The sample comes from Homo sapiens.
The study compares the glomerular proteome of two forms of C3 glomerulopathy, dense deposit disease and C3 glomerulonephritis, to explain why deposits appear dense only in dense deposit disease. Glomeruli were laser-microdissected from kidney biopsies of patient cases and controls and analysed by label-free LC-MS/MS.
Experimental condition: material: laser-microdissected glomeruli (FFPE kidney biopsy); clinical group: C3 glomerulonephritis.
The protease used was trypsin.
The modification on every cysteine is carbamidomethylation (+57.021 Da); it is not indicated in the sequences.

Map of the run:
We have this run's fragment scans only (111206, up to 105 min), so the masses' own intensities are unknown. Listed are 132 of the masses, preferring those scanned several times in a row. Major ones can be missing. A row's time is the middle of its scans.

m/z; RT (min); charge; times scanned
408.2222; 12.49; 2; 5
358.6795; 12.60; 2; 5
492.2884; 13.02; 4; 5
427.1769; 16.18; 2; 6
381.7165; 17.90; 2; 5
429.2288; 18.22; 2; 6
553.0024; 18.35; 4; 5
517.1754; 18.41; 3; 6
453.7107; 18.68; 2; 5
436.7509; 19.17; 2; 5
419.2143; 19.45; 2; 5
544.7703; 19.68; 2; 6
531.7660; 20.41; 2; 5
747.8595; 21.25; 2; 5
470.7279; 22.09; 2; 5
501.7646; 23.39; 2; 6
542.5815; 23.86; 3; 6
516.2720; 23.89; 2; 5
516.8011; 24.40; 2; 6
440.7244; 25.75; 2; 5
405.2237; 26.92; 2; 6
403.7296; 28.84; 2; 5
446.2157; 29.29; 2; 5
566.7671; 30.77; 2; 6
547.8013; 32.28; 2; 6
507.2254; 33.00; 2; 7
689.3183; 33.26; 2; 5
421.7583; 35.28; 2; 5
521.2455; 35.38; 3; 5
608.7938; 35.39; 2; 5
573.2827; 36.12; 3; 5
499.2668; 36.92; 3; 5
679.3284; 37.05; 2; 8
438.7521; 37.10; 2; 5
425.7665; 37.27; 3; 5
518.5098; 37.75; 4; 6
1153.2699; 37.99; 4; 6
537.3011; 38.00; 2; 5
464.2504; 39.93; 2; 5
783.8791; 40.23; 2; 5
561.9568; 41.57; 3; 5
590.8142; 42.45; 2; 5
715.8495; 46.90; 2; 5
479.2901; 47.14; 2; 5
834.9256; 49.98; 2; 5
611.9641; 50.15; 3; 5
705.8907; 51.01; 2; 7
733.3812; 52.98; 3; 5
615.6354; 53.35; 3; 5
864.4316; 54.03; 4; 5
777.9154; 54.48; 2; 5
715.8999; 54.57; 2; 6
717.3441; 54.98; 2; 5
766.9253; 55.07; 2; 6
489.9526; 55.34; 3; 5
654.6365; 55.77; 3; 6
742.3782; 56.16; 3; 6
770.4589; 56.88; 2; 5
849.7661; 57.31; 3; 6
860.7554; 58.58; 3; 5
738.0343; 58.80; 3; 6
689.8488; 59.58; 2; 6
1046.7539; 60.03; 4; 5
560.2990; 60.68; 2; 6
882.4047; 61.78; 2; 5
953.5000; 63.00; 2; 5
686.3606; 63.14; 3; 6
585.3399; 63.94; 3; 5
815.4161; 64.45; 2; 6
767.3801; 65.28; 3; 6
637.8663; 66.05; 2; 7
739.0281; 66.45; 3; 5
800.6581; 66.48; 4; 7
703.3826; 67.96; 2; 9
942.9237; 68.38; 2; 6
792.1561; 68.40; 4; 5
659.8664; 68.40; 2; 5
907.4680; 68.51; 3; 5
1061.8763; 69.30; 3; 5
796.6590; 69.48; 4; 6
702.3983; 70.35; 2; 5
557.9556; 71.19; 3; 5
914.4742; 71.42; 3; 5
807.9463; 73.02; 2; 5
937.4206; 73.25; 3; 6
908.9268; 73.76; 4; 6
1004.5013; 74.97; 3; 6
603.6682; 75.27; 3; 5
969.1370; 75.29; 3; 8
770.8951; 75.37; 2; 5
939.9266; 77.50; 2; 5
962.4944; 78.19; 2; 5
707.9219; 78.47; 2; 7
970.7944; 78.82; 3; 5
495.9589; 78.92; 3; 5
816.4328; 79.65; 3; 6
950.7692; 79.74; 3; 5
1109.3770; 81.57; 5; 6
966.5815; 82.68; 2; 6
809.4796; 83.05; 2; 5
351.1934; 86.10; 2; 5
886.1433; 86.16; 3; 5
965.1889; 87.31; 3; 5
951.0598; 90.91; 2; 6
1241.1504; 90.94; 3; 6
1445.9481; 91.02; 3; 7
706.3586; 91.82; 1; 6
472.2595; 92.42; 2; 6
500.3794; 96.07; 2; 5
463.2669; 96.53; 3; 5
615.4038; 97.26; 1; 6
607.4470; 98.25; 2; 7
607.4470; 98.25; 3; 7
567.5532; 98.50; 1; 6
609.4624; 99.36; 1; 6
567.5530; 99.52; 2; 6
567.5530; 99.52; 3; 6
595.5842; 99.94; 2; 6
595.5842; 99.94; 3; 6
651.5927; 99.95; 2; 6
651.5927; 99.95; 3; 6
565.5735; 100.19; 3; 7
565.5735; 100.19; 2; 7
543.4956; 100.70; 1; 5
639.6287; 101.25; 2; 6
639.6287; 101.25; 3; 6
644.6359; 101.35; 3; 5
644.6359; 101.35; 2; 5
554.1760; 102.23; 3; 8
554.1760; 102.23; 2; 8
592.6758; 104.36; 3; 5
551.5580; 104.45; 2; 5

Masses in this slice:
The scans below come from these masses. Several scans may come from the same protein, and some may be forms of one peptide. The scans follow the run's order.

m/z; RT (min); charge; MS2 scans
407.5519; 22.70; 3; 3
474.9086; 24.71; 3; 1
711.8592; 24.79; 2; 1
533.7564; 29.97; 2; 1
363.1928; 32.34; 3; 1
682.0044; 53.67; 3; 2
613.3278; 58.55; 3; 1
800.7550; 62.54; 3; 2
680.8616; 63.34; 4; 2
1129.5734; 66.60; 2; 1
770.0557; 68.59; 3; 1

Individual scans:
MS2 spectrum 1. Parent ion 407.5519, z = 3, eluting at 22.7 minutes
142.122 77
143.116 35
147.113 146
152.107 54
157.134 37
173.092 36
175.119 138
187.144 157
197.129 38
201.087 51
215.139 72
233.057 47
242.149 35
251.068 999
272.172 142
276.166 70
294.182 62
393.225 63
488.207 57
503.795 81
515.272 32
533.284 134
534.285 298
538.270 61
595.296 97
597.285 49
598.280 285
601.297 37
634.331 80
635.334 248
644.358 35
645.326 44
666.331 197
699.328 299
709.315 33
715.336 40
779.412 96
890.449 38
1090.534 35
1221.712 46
Call: LQAEIAGHEPR (prob. 0.99)
Peak identities:
142.122 77 unknown
143.116 35 unknown
147.113 146 unknown
152.107 54 unknown
157.134 37 unknown
173.092 36 unknown
175.119 138 y1+
187.144 157 unknown
197.129 38 unknown
201.087 51 unknown
215.139 72 unknown
233.057 47 unknown
242.149 35 b2+
251.068 999 unknown
272.172 142 y2+
276.166 70 unknown
294.182 62 unknown
393.225 63 unknown
488.207 57 unknown
503.795 81 unknown
515.272 32 unknown
533.284 134 unknown
534.285 298 unknown
538.270 61 y4+
595.296 97 y5+
597.285 49 unknown
598.280 285 unknown
601.297 37 unknown
634.331 80 unknown
635.334 248 unknown
644.358 35 unknown
645.326 44 unknown
666.331 197 y6+
699.328 299 unknown
709.315 33 unknown
715.336 40 unknown
779.412 96 y7+
890.449 38 y8-H2O+
1090.534 35 y10-NH3+
1221.712 46 unknown

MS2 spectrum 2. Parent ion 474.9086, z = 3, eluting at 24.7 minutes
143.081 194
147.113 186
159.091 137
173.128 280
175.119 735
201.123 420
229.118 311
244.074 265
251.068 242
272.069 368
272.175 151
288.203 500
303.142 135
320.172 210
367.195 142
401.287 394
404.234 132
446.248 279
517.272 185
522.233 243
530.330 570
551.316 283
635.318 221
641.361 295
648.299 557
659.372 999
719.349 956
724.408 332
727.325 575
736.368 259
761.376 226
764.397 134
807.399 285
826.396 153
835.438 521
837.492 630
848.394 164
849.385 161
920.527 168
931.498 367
Call: EKEPIVGSTDYGK (prob. 0.90)
Peak identities:
143.081 194 unknown
147.113 186 y1+
159.091 137 unknown
173.128 280 unknown
175.119 735 unknown
201.123 420 unknown
229.118 311 unknown
244.074 265 unknown
251.068 242 unknown
272.069 368 unknown
272.175 151 unknown
288.203 500 unknown
303.142 135 unknown
320.172 210 unknown
367.195 142 y3+
401.287 394 unknown
404.234 132 unknown
446.248 279 unknown
517.272 185 unknown
522.233 243 unknown
530.330 570 unknown
551.316 283 unknown
635.318 221 unknown
641.361 295 unknown
648.299 557 unknown
659.372 999 unknown
719.349 956 unknown
724.408 332 unknown
727.325 575 y7+
736.368 259 unknown
761.376 226 unknown
764.397 134 unknown
807.399 285 unknown
826.396 153 y8+
835.438 521 unknown
837.492 630 unknown
848.394 164 unknown
849.385 161 unknown
920.527 168 unknown
931.498 367 unknown

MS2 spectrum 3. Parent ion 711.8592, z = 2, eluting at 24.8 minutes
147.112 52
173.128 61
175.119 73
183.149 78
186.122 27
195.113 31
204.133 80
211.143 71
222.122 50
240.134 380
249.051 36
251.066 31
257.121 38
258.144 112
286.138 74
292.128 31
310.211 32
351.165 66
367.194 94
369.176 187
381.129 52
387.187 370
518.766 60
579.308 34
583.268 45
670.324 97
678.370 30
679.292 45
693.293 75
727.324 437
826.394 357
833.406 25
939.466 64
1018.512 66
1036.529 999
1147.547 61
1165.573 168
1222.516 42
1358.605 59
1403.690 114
The same neutral mass as scan 2, in a different charge state and at about the same time. Recurring here: that scan's y1+, y3+, y7+ and y8+.
Call: EKEPIVGSTDYGK (prob. 0.99)
Peak identities:
147.112 52 y1+
173.128 61 unknown
175.119 73 unknown
183.149 78 PI-CO internal
186.122 27 y2-H2O+
195.113 31 unknown
204.133 80 y2+
211.143 71 PI internal
222.122 50 unknown
240.134 380 b2-H2O+
249.051 36 unknown
251.066 31 unknown
257.121 38 unknown
258.144 112 b2+
286.138 74 unknown
292.128 31 unknown
310.211 32 PIV internal
351.165 66 unknown
367.194 94 y3+
369.176 187 b3-H2O+
381.129 52 unknown
387.187 370 b3+
518.766 60 y10++
579.308 34 b5-H2O+
583.268 45 y5+
670.324 97 unknown
678.370 30 b6-H2O+
679.292 45 unknown
693.293 75 unknown
727.324 437 y7+
826.394 357 y8+
833.406 25 unknown
939.466 64 y9+
1018.512 66 y10-H2O+
1036.529 999 y10+
1147.547 61 y11-H2O+
1165.573 168 y11+
1222.516 42 unknown
1358.605 59 unknown
1403.690 114 unknown

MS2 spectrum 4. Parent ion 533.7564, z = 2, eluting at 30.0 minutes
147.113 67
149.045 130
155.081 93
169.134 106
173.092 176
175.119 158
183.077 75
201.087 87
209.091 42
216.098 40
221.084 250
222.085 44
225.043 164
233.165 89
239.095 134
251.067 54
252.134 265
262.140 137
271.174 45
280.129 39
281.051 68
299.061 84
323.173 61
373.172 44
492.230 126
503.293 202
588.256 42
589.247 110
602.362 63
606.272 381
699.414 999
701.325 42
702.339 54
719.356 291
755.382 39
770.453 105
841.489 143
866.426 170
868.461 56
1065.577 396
Call: EAFLNTEDK (prob. 0.99)
Peak identities:
147.113 67 y1+
149.045 130 unknown
155.081 93 unknown
169.134 106 unknown
173.092 176 a2+
175.119 158 unknown
183.077 75 b2-H2O+
201.087 87 b2+
209.091 42 unknown
216.098 40 unknown
221.084 250 unknown
222.085 44 unknown
225.043 164 unknown
233.165 89 unknown
239.095 134 unknown
251.067 54 unknown
252.134 265 unknown
262.140 137 y2+
271.174 45 unknown
280.129 39 unknown
281.051 68 unknown
299.061 84 unknown
323.173 61 unknown
373.172 44 y3-H2O+
492.230 126 y4+
503.293 202 unknown
588.256 42 y5-H2O+
589.247 110 y5-NH3+
602.362 63 unknown
606.272 381 y5+
699.414 999 unknown
701.325 42 unknown
702.339 54 unknown
719.356 291 y6+
755.382 39 unknown
770.453 105 unknown
841.489 143 unknown
866.426 170 y7+
868.461 56 unknown
1065.577 396 unknown
Probably co-isolated: EPAAPVSIQR/2 at m/z 534.30, with y1+ 175.119, y4+ 503.293, y5+ 602.362, y6+ 699.414, y7+ 770.453, y8+ 841.489

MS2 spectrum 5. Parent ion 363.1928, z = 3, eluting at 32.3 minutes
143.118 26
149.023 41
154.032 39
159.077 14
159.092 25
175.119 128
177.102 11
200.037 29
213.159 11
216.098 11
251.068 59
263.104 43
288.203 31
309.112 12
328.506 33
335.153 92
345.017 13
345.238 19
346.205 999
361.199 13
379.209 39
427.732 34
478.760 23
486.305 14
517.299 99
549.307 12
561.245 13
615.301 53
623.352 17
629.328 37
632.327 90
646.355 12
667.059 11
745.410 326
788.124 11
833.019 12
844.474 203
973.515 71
Call: NEVLDRWR (prob. 0.99)
Peak identities:
143.118 26 unknown
149.023 41 unknown
154.032 39 unknown
159.077 14 unknown
159.092 25 immonium W
175.119 128 y1+
177.102 11 unknown
200.037 29 unknown
213.159 11 unknown
216.098 11 a2+
251.068 59 unknown
263.104 43 unknown
288.203 31 unknown
309.112 12 unknown
328.506 33 unknown
335.153 92 unknown
345.017 13 unknown
345.238 19 unknown
346.205 999 unknown
361.199 13 y2+
379.209 39 unknown
427.732 34 unknown
478.760 23 unknown
486.305 14 unknown
517.299 99 y3+
549.307 12 unknown
561.245 13 unknown
615.301 53 y4-NH3+
623.352 17 unknown
629.328 37 unknown
632.327 90 y4+
646.355 12 unknown
667.059 11 unknown
745.410 326 y5+
788.124 11 unknown
833.019 12 unknown
844.474 203 y6+
973.515 71 y7+

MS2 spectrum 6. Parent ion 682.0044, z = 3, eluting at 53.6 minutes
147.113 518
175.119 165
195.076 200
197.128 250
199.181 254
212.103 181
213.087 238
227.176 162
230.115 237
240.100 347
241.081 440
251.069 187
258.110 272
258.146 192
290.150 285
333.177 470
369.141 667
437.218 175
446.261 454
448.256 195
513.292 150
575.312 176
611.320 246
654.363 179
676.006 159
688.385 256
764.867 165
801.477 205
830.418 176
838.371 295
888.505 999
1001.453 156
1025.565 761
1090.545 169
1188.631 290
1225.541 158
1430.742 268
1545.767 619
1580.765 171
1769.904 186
Call: QEQIDNQYHSLLELGEK (prob. 0.99)
Peak identities:
147.113 518 y1+
175.119 165 unknown
195.076 200 unknown
197.128 250 unknown
199.181 254 LL-CO internal
212.103 181 unknown
213.087 238 unknown
227.176 162 LL internal
230.115 237 a2+
240.100 347 b2-H2O+
241.081 440 b2-NH3+
251.069 187 unknown
258.110 272 b2+
258.146 192 y2-H2O+
290.150 285 unknown
333.177 470 y3+
369.141 667 b3-NH3+
437.218 175 unknown
446.261 454 y4+
448.256 195 unknown
513.292 150 y9++
575.312 176 y5+
611.320 246 unknown
654.363 179 unknown
676.006 159 parent-H2O+++
688.385 256 y6+
764.867 165 y13-NH3++
801.477 205 y7+
830.418 176 unknown
838.371 295 b7-H2O+
888.505 999 y8+
1001.453 156 unknown
1025.565 761 y9+
1090.545 169 unknown
1188.631 290 y10+
1225.541 158 b10-H2O+
1430.742 268 y12+
1545.767 619 y13+
1580.765 171 b13-H2O+
1769.904 186 y15-NH3+

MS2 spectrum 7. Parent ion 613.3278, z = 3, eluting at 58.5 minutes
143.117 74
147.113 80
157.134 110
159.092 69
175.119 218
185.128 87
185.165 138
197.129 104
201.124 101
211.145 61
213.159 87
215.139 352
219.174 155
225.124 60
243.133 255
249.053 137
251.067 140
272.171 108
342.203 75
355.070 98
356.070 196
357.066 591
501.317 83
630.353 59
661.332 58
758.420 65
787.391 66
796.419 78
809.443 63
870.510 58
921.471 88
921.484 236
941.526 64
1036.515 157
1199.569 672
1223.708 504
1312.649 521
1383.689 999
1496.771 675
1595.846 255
Call: ELVLALYDYQEK[+14.0157]SPR (prob. 0.85); or other (prob. 0.15)
Peak identities:
143.117 74 unknown
147.113 80 unknown
157.134 110 LA-CO internal
159.092 69 unknown
175.119 218 y1+
185.128 87 LA internal
185.165 138 LV-CO internal
197.129 104 unknown
201.124 101 unknown
211.145 61 unknown
213.159 87 LV internal
215.139 352 a2+
219.174 155 unknown
225.124 60 b2-H2O+
243.133 255 b2+
249.053 137 unknown
251.067 140 unknown
272.171 108 y2+
342.203 75 b3+
355.070 98 unknown
356.070 196 unknown
357.066 591 unknown
501.317 83 y4+
630.353 59 y5+
661.332 58 unknown
758.420 65 y6+
787.391 66 unknown
796.419 78 unknown
809.443 63 unknown
870.510 58 unknown
921.471 88 unknown
921.484 236 y7+
941.526 64 unknown
1036.515 157 y8+
1199.569 672 y9+
1223.708 504 unknown
1312.649 521 y10+
1383.689 999 y11+
1496.771 675 y12+
1595.846 255 y13+

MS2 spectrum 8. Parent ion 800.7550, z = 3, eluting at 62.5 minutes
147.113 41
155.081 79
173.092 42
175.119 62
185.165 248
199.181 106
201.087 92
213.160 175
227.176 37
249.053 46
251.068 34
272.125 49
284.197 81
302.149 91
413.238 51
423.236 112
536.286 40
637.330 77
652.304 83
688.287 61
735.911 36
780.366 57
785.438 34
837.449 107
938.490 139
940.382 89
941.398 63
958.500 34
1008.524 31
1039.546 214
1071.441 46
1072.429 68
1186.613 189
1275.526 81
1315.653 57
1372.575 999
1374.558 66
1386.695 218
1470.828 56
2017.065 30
Call: EAALTSEEVGADLEQVEVLQK[+14.0157]K (prob. 0.25); or other (prob. 0.75)
Peak identities:
147.113 41 y1+
155.081 79 unknown
173.092 42 a2+
175.119 62 unknown
185.165 248 unknown
199.181 106 unknown
201.087 92 b2+
213.160 175 unknown
227.176 37 unknown
249.053 46 unknown
251.068 34 unknown
272.125 49 b3+
284.197 81 unknown
302.149 91 unknown
413.238 51 unknown
423.236 112 unknown
536.286 40 unknown
637.330 77 unknown
652.304 83 unknown
688.287 61 unknown
735.911 36 y13++
780.366 57 unknown
785.438 34 y14++
837.449 107 unknown
938.490 139 unknown
940.382 89 unknown
941.398 63 unknown
958.500 34 unknown
1008.524 31 y18++
1039.546 214 unknown
1071.441 46 unknown
1072.429 68 unknown
1186.613 189 unknown
1275.526 81 unknown
1315.653 57 unknown
1372.575 999 unknown
1374.558 66 unknown
1386.695 218 unknown
1470.828 56 y13+
2017.065 30 unknown

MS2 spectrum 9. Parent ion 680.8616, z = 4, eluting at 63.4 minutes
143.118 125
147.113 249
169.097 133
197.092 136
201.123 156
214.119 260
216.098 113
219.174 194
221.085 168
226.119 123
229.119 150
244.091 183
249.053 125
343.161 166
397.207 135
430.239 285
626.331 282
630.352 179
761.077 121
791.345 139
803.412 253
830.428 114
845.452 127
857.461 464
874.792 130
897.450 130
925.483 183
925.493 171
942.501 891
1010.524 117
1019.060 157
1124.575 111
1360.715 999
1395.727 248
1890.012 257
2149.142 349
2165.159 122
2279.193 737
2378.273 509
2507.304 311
Call: VNEVNQFAAK[+14.0157]LIQEQHPEEELIK (prob. 0.30); or other (prob. 0.70)
Peak identities:
143.118 125 unknown
147.113 249 y1+
169.097 133 unknown
197.092 136 b2-NH3+
201.123 156 unknown
214.119 260 b2+
216.098 113 unknown
219.174 194 unknown
221.085 168 unknown
226.119 123 unknown
229.119 150 unknown
244.091 183 unknown
249.053 125 unknown
343.161 166 b3+
397.207 135 unknown
430.239 285 unknown
626.331 282 unknown
630.352 179 unknown
761.077 121 unknown
791.345 139 unknown
803.412 253 unknown
830.428 114 unknown
845.452 127 unknown
857.461 464 y7+
874.792 130 unknown
897.450 130 unknown
925.483 183 unknown
925.493 171 unknown
942.501 891 unknown
1010.524 117 unknown
1019.060 157 y17++
1124.575 111 unknown
1360.715 999 parent++
1395.727 248 unknown
1890.012 257 unknown
2149.142 349 unknown
2165.159 122 y18+
2279.193 737 y19+
2378.273 509 y20+
2507.304 311 y21+

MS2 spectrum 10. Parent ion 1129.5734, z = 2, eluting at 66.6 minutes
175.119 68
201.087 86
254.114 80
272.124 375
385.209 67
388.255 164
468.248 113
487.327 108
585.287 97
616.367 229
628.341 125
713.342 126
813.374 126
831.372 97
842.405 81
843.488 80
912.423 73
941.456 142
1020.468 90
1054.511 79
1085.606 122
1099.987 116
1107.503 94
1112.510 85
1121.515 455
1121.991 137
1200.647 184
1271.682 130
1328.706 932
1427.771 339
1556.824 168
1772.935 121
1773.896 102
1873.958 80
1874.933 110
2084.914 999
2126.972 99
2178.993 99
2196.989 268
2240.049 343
Call: EAALTSEEVGADLEQVEVLQK (prob. 0.99)
Peak identities:
175.119 68 unknown
201.087 86 b2+
254.114 80 b3-H2O+
272.124 375 b3+
385.209 67 b4+
388.255 164 y3+
468.248 113 b5-H2O+
487.327 108 y4+
585.287 97 unknown
616.367 229 y5+
628.341 125 unknown
713.342 126 unknown
813.374 126 unknown
831.372 97 b8+
842.405 81 unknown
843.488 80 y7+
912.423 73 b9-H2O+
941.456 142 unknown
1020.468 90 unknown
1054.511 79 unknown
1085.606 122 unknown
1099.987 116 unknown
1107.503 94 unknown
1112.510 85 unknown
1121.515 455 unknown
1121.991 137 unknown
1200.647 184 y10+
1271.682 130 y11+
1328.706 932 y12+
1427.771 339 y13+
1556.824 168 y14+
1772.935 121 unknown
1773.896 102 unknown
1873.958 80 unknown
1874.933 110 unknown
2084.914 999 unknown
2126.972 99 unknown
2178.993 99 unknown
2196.989 268 unknown
2240.049 343 unknown

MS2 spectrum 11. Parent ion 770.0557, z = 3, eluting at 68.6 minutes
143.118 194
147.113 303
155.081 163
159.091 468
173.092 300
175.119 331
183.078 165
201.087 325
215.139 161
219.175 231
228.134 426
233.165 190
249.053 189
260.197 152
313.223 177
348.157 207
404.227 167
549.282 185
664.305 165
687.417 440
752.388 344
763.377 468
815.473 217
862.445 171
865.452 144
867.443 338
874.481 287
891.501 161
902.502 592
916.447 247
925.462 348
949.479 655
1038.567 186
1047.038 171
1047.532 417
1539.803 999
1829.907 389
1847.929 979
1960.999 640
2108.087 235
Call: not identified

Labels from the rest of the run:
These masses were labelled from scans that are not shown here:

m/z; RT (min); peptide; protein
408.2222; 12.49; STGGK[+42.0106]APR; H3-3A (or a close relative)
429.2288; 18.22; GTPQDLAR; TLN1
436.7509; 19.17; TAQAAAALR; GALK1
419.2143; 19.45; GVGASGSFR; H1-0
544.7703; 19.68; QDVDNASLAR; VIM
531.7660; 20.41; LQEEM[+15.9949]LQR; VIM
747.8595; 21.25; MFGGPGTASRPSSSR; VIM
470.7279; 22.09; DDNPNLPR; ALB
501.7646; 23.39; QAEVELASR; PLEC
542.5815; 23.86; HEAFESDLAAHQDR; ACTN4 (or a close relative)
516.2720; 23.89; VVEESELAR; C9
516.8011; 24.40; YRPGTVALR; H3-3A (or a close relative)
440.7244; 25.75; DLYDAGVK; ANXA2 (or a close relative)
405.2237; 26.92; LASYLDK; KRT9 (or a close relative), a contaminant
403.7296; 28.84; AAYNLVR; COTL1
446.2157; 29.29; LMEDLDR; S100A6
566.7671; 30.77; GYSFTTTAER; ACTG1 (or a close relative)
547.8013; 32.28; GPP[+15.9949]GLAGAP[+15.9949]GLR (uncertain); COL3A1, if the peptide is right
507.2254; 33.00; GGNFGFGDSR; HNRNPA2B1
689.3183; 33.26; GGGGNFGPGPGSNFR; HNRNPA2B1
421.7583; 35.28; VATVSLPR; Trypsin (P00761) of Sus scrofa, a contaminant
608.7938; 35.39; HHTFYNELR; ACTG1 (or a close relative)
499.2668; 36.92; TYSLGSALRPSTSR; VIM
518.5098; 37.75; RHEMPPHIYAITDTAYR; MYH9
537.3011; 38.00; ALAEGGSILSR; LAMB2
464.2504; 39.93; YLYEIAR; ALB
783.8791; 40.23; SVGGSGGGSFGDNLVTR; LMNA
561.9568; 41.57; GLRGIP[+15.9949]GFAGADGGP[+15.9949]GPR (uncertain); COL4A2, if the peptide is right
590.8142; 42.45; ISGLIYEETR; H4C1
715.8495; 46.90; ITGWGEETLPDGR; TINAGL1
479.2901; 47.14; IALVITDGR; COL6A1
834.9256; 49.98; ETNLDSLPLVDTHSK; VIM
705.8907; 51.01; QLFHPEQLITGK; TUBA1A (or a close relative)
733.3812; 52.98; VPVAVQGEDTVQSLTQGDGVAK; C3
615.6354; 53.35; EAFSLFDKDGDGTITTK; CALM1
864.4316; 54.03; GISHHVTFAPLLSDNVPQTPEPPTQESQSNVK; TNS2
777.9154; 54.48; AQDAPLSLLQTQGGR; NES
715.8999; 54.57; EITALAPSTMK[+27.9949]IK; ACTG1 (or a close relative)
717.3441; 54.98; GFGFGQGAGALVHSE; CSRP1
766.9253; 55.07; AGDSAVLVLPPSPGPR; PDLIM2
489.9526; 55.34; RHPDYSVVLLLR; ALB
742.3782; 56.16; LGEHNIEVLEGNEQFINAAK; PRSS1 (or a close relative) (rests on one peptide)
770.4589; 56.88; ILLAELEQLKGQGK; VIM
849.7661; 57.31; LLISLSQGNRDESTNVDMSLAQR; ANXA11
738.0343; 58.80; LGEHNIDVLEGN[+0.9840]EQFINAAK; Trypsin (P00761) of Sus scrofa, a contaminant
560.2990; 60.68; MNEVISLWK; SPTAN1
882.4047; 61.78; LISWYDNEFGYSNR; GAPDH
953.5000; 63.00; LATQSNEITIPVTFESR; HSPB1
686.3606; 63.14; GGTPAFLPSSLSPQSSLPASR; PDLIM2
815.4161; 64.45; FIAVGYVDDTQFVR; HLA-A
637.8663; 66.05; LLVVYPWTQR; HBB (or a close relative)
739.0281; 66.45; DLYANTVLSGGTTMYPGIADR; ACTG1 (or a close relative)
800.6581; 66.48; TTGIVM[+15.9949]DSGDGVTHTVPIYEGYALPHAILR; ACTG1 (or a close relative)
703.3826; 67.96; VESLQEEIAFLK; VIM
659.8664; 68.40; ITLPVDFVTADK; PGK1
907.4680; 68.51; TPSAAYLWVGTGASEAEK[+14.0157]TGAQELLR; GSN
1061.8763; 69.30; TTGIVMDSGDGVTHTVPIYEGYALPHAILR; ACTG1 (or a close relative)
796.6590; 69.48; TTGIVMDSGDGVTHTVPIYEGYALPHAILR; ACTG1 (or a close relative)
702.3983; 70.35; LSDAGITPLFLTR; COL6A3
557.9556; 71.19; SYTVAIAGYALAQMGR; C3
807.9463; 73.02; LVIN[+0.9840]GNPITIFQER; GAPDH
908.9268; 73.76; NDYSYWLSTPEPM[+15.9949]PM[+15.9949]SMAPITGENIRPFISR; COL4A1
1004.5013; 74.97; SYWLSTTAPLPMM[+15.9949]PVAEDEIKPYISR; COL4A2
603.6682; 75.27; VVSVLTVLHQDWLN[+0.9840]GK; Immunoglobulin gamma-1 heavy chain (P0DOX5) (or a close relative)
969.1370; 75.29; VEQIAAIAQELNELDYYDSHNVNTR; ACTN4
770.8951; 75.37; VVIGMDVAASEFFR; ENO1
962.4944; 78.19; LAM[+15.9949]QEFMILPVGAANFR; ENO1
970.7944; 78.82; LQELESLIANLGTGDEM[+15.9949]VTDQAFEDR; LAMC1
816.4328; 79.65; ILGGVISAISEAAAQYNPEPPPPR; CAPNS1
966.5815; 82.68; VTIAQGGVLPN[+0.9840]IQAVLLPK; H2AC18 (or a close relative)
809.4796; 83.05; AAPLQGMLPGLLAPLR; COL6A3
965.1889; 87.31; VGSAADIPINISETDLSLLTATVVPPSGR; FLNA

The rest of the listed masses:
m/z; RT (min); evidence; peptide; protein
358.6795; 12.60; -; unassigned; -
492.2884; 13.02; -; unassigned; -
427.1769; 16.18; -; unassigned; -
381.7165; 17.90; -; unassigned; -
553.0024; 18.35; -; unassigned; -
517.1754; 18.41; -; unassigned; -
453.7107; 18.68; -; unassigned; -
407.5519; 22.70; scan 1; LQAEIAGHEPR; SPTAN1
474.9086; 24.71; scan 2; EKEPIVGSTDYGK; SPTAN1
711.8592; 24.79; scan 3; EKEPIVGSTDYGK; SPTAN1
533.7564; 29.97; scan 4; EAFLNTEDK; SPTAN1
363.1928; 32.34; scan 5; NEVLDRWR; SPTAN1
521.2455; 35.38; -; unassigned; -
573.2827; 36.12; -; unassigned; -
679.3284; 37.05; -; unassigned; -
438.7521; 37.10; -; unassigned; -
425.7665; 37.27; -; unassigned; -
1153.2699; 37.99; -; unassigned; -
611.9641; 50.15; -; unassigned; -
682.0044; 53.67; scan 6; QEQIDNQYHSLLELGEK; a variant or close relative of SPTAN1
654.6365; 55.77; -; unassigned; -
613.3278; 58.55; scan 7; ELVLALYDYQEK[+14.0157]SPR; SPTAN1
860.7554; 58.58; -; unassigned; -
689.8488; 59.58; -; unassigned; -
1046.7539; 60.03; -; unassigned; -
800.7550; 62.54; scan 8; EAALTSEEVGADLEQVEVLQK[+14.0157]K (only a guess); SPTAN1, if the peptide is right
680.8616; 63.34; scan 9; VNEVNQFAAK[+14.0157]LIQEQHPEEELIK (only a guess); SPTAN1, if the peptide is right
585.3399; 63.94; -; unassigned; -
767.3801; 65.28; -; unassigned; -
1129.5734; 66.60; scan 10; EAALTSEEVGADLEQVEVLQK; SPTAN1
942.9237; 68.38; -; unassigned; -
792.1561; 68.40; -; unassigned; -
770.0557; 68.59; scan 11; unassigned; -
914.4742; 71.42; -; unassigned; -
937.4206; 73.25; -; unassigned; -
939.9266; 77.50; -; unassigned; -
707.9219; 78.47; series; likely an ethoxylated polymer, one of a series with steps of C2H4O; -
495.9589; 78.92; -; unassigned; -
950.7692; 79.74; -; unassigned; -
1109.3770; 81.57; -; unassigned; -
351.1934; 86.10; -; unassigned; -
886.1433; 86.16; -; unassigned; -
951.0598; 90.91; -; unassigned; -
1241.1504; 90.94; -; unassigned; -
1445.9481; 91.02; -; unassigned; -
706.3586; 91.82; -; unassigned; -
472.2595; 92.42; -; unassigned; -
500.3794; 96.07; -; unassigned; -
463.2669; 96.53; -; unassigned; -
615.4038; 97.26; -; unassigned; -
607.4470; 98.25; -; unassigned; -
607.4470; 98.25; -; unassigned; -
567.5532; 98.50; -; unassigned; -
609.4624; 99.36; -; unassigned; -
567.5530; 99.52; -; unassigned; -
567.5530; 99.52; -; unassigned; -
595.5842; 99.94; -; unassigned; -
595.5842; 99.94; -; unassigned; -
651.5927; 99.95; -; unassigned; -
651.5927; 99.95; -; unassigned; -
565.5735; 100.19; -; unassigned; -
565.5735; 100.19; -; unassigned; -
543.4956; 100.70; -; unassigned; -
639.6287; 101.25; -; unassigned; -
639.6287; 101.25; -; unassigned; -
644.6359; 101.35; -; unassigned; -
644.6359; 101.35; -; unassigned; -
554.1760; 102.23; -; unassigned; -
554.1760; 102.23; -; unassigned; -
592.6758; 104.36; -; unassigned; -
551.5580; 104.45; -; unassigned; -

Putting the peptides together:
- Scans 1, 2, 3, 4, 5, 6, 7 and 10: 7 peptides of Spectrin alpha chain, non-erythrocytic 1 (SPTAN1, Q13813) or of its close relatives. Scans 8 and 9 may belong here too.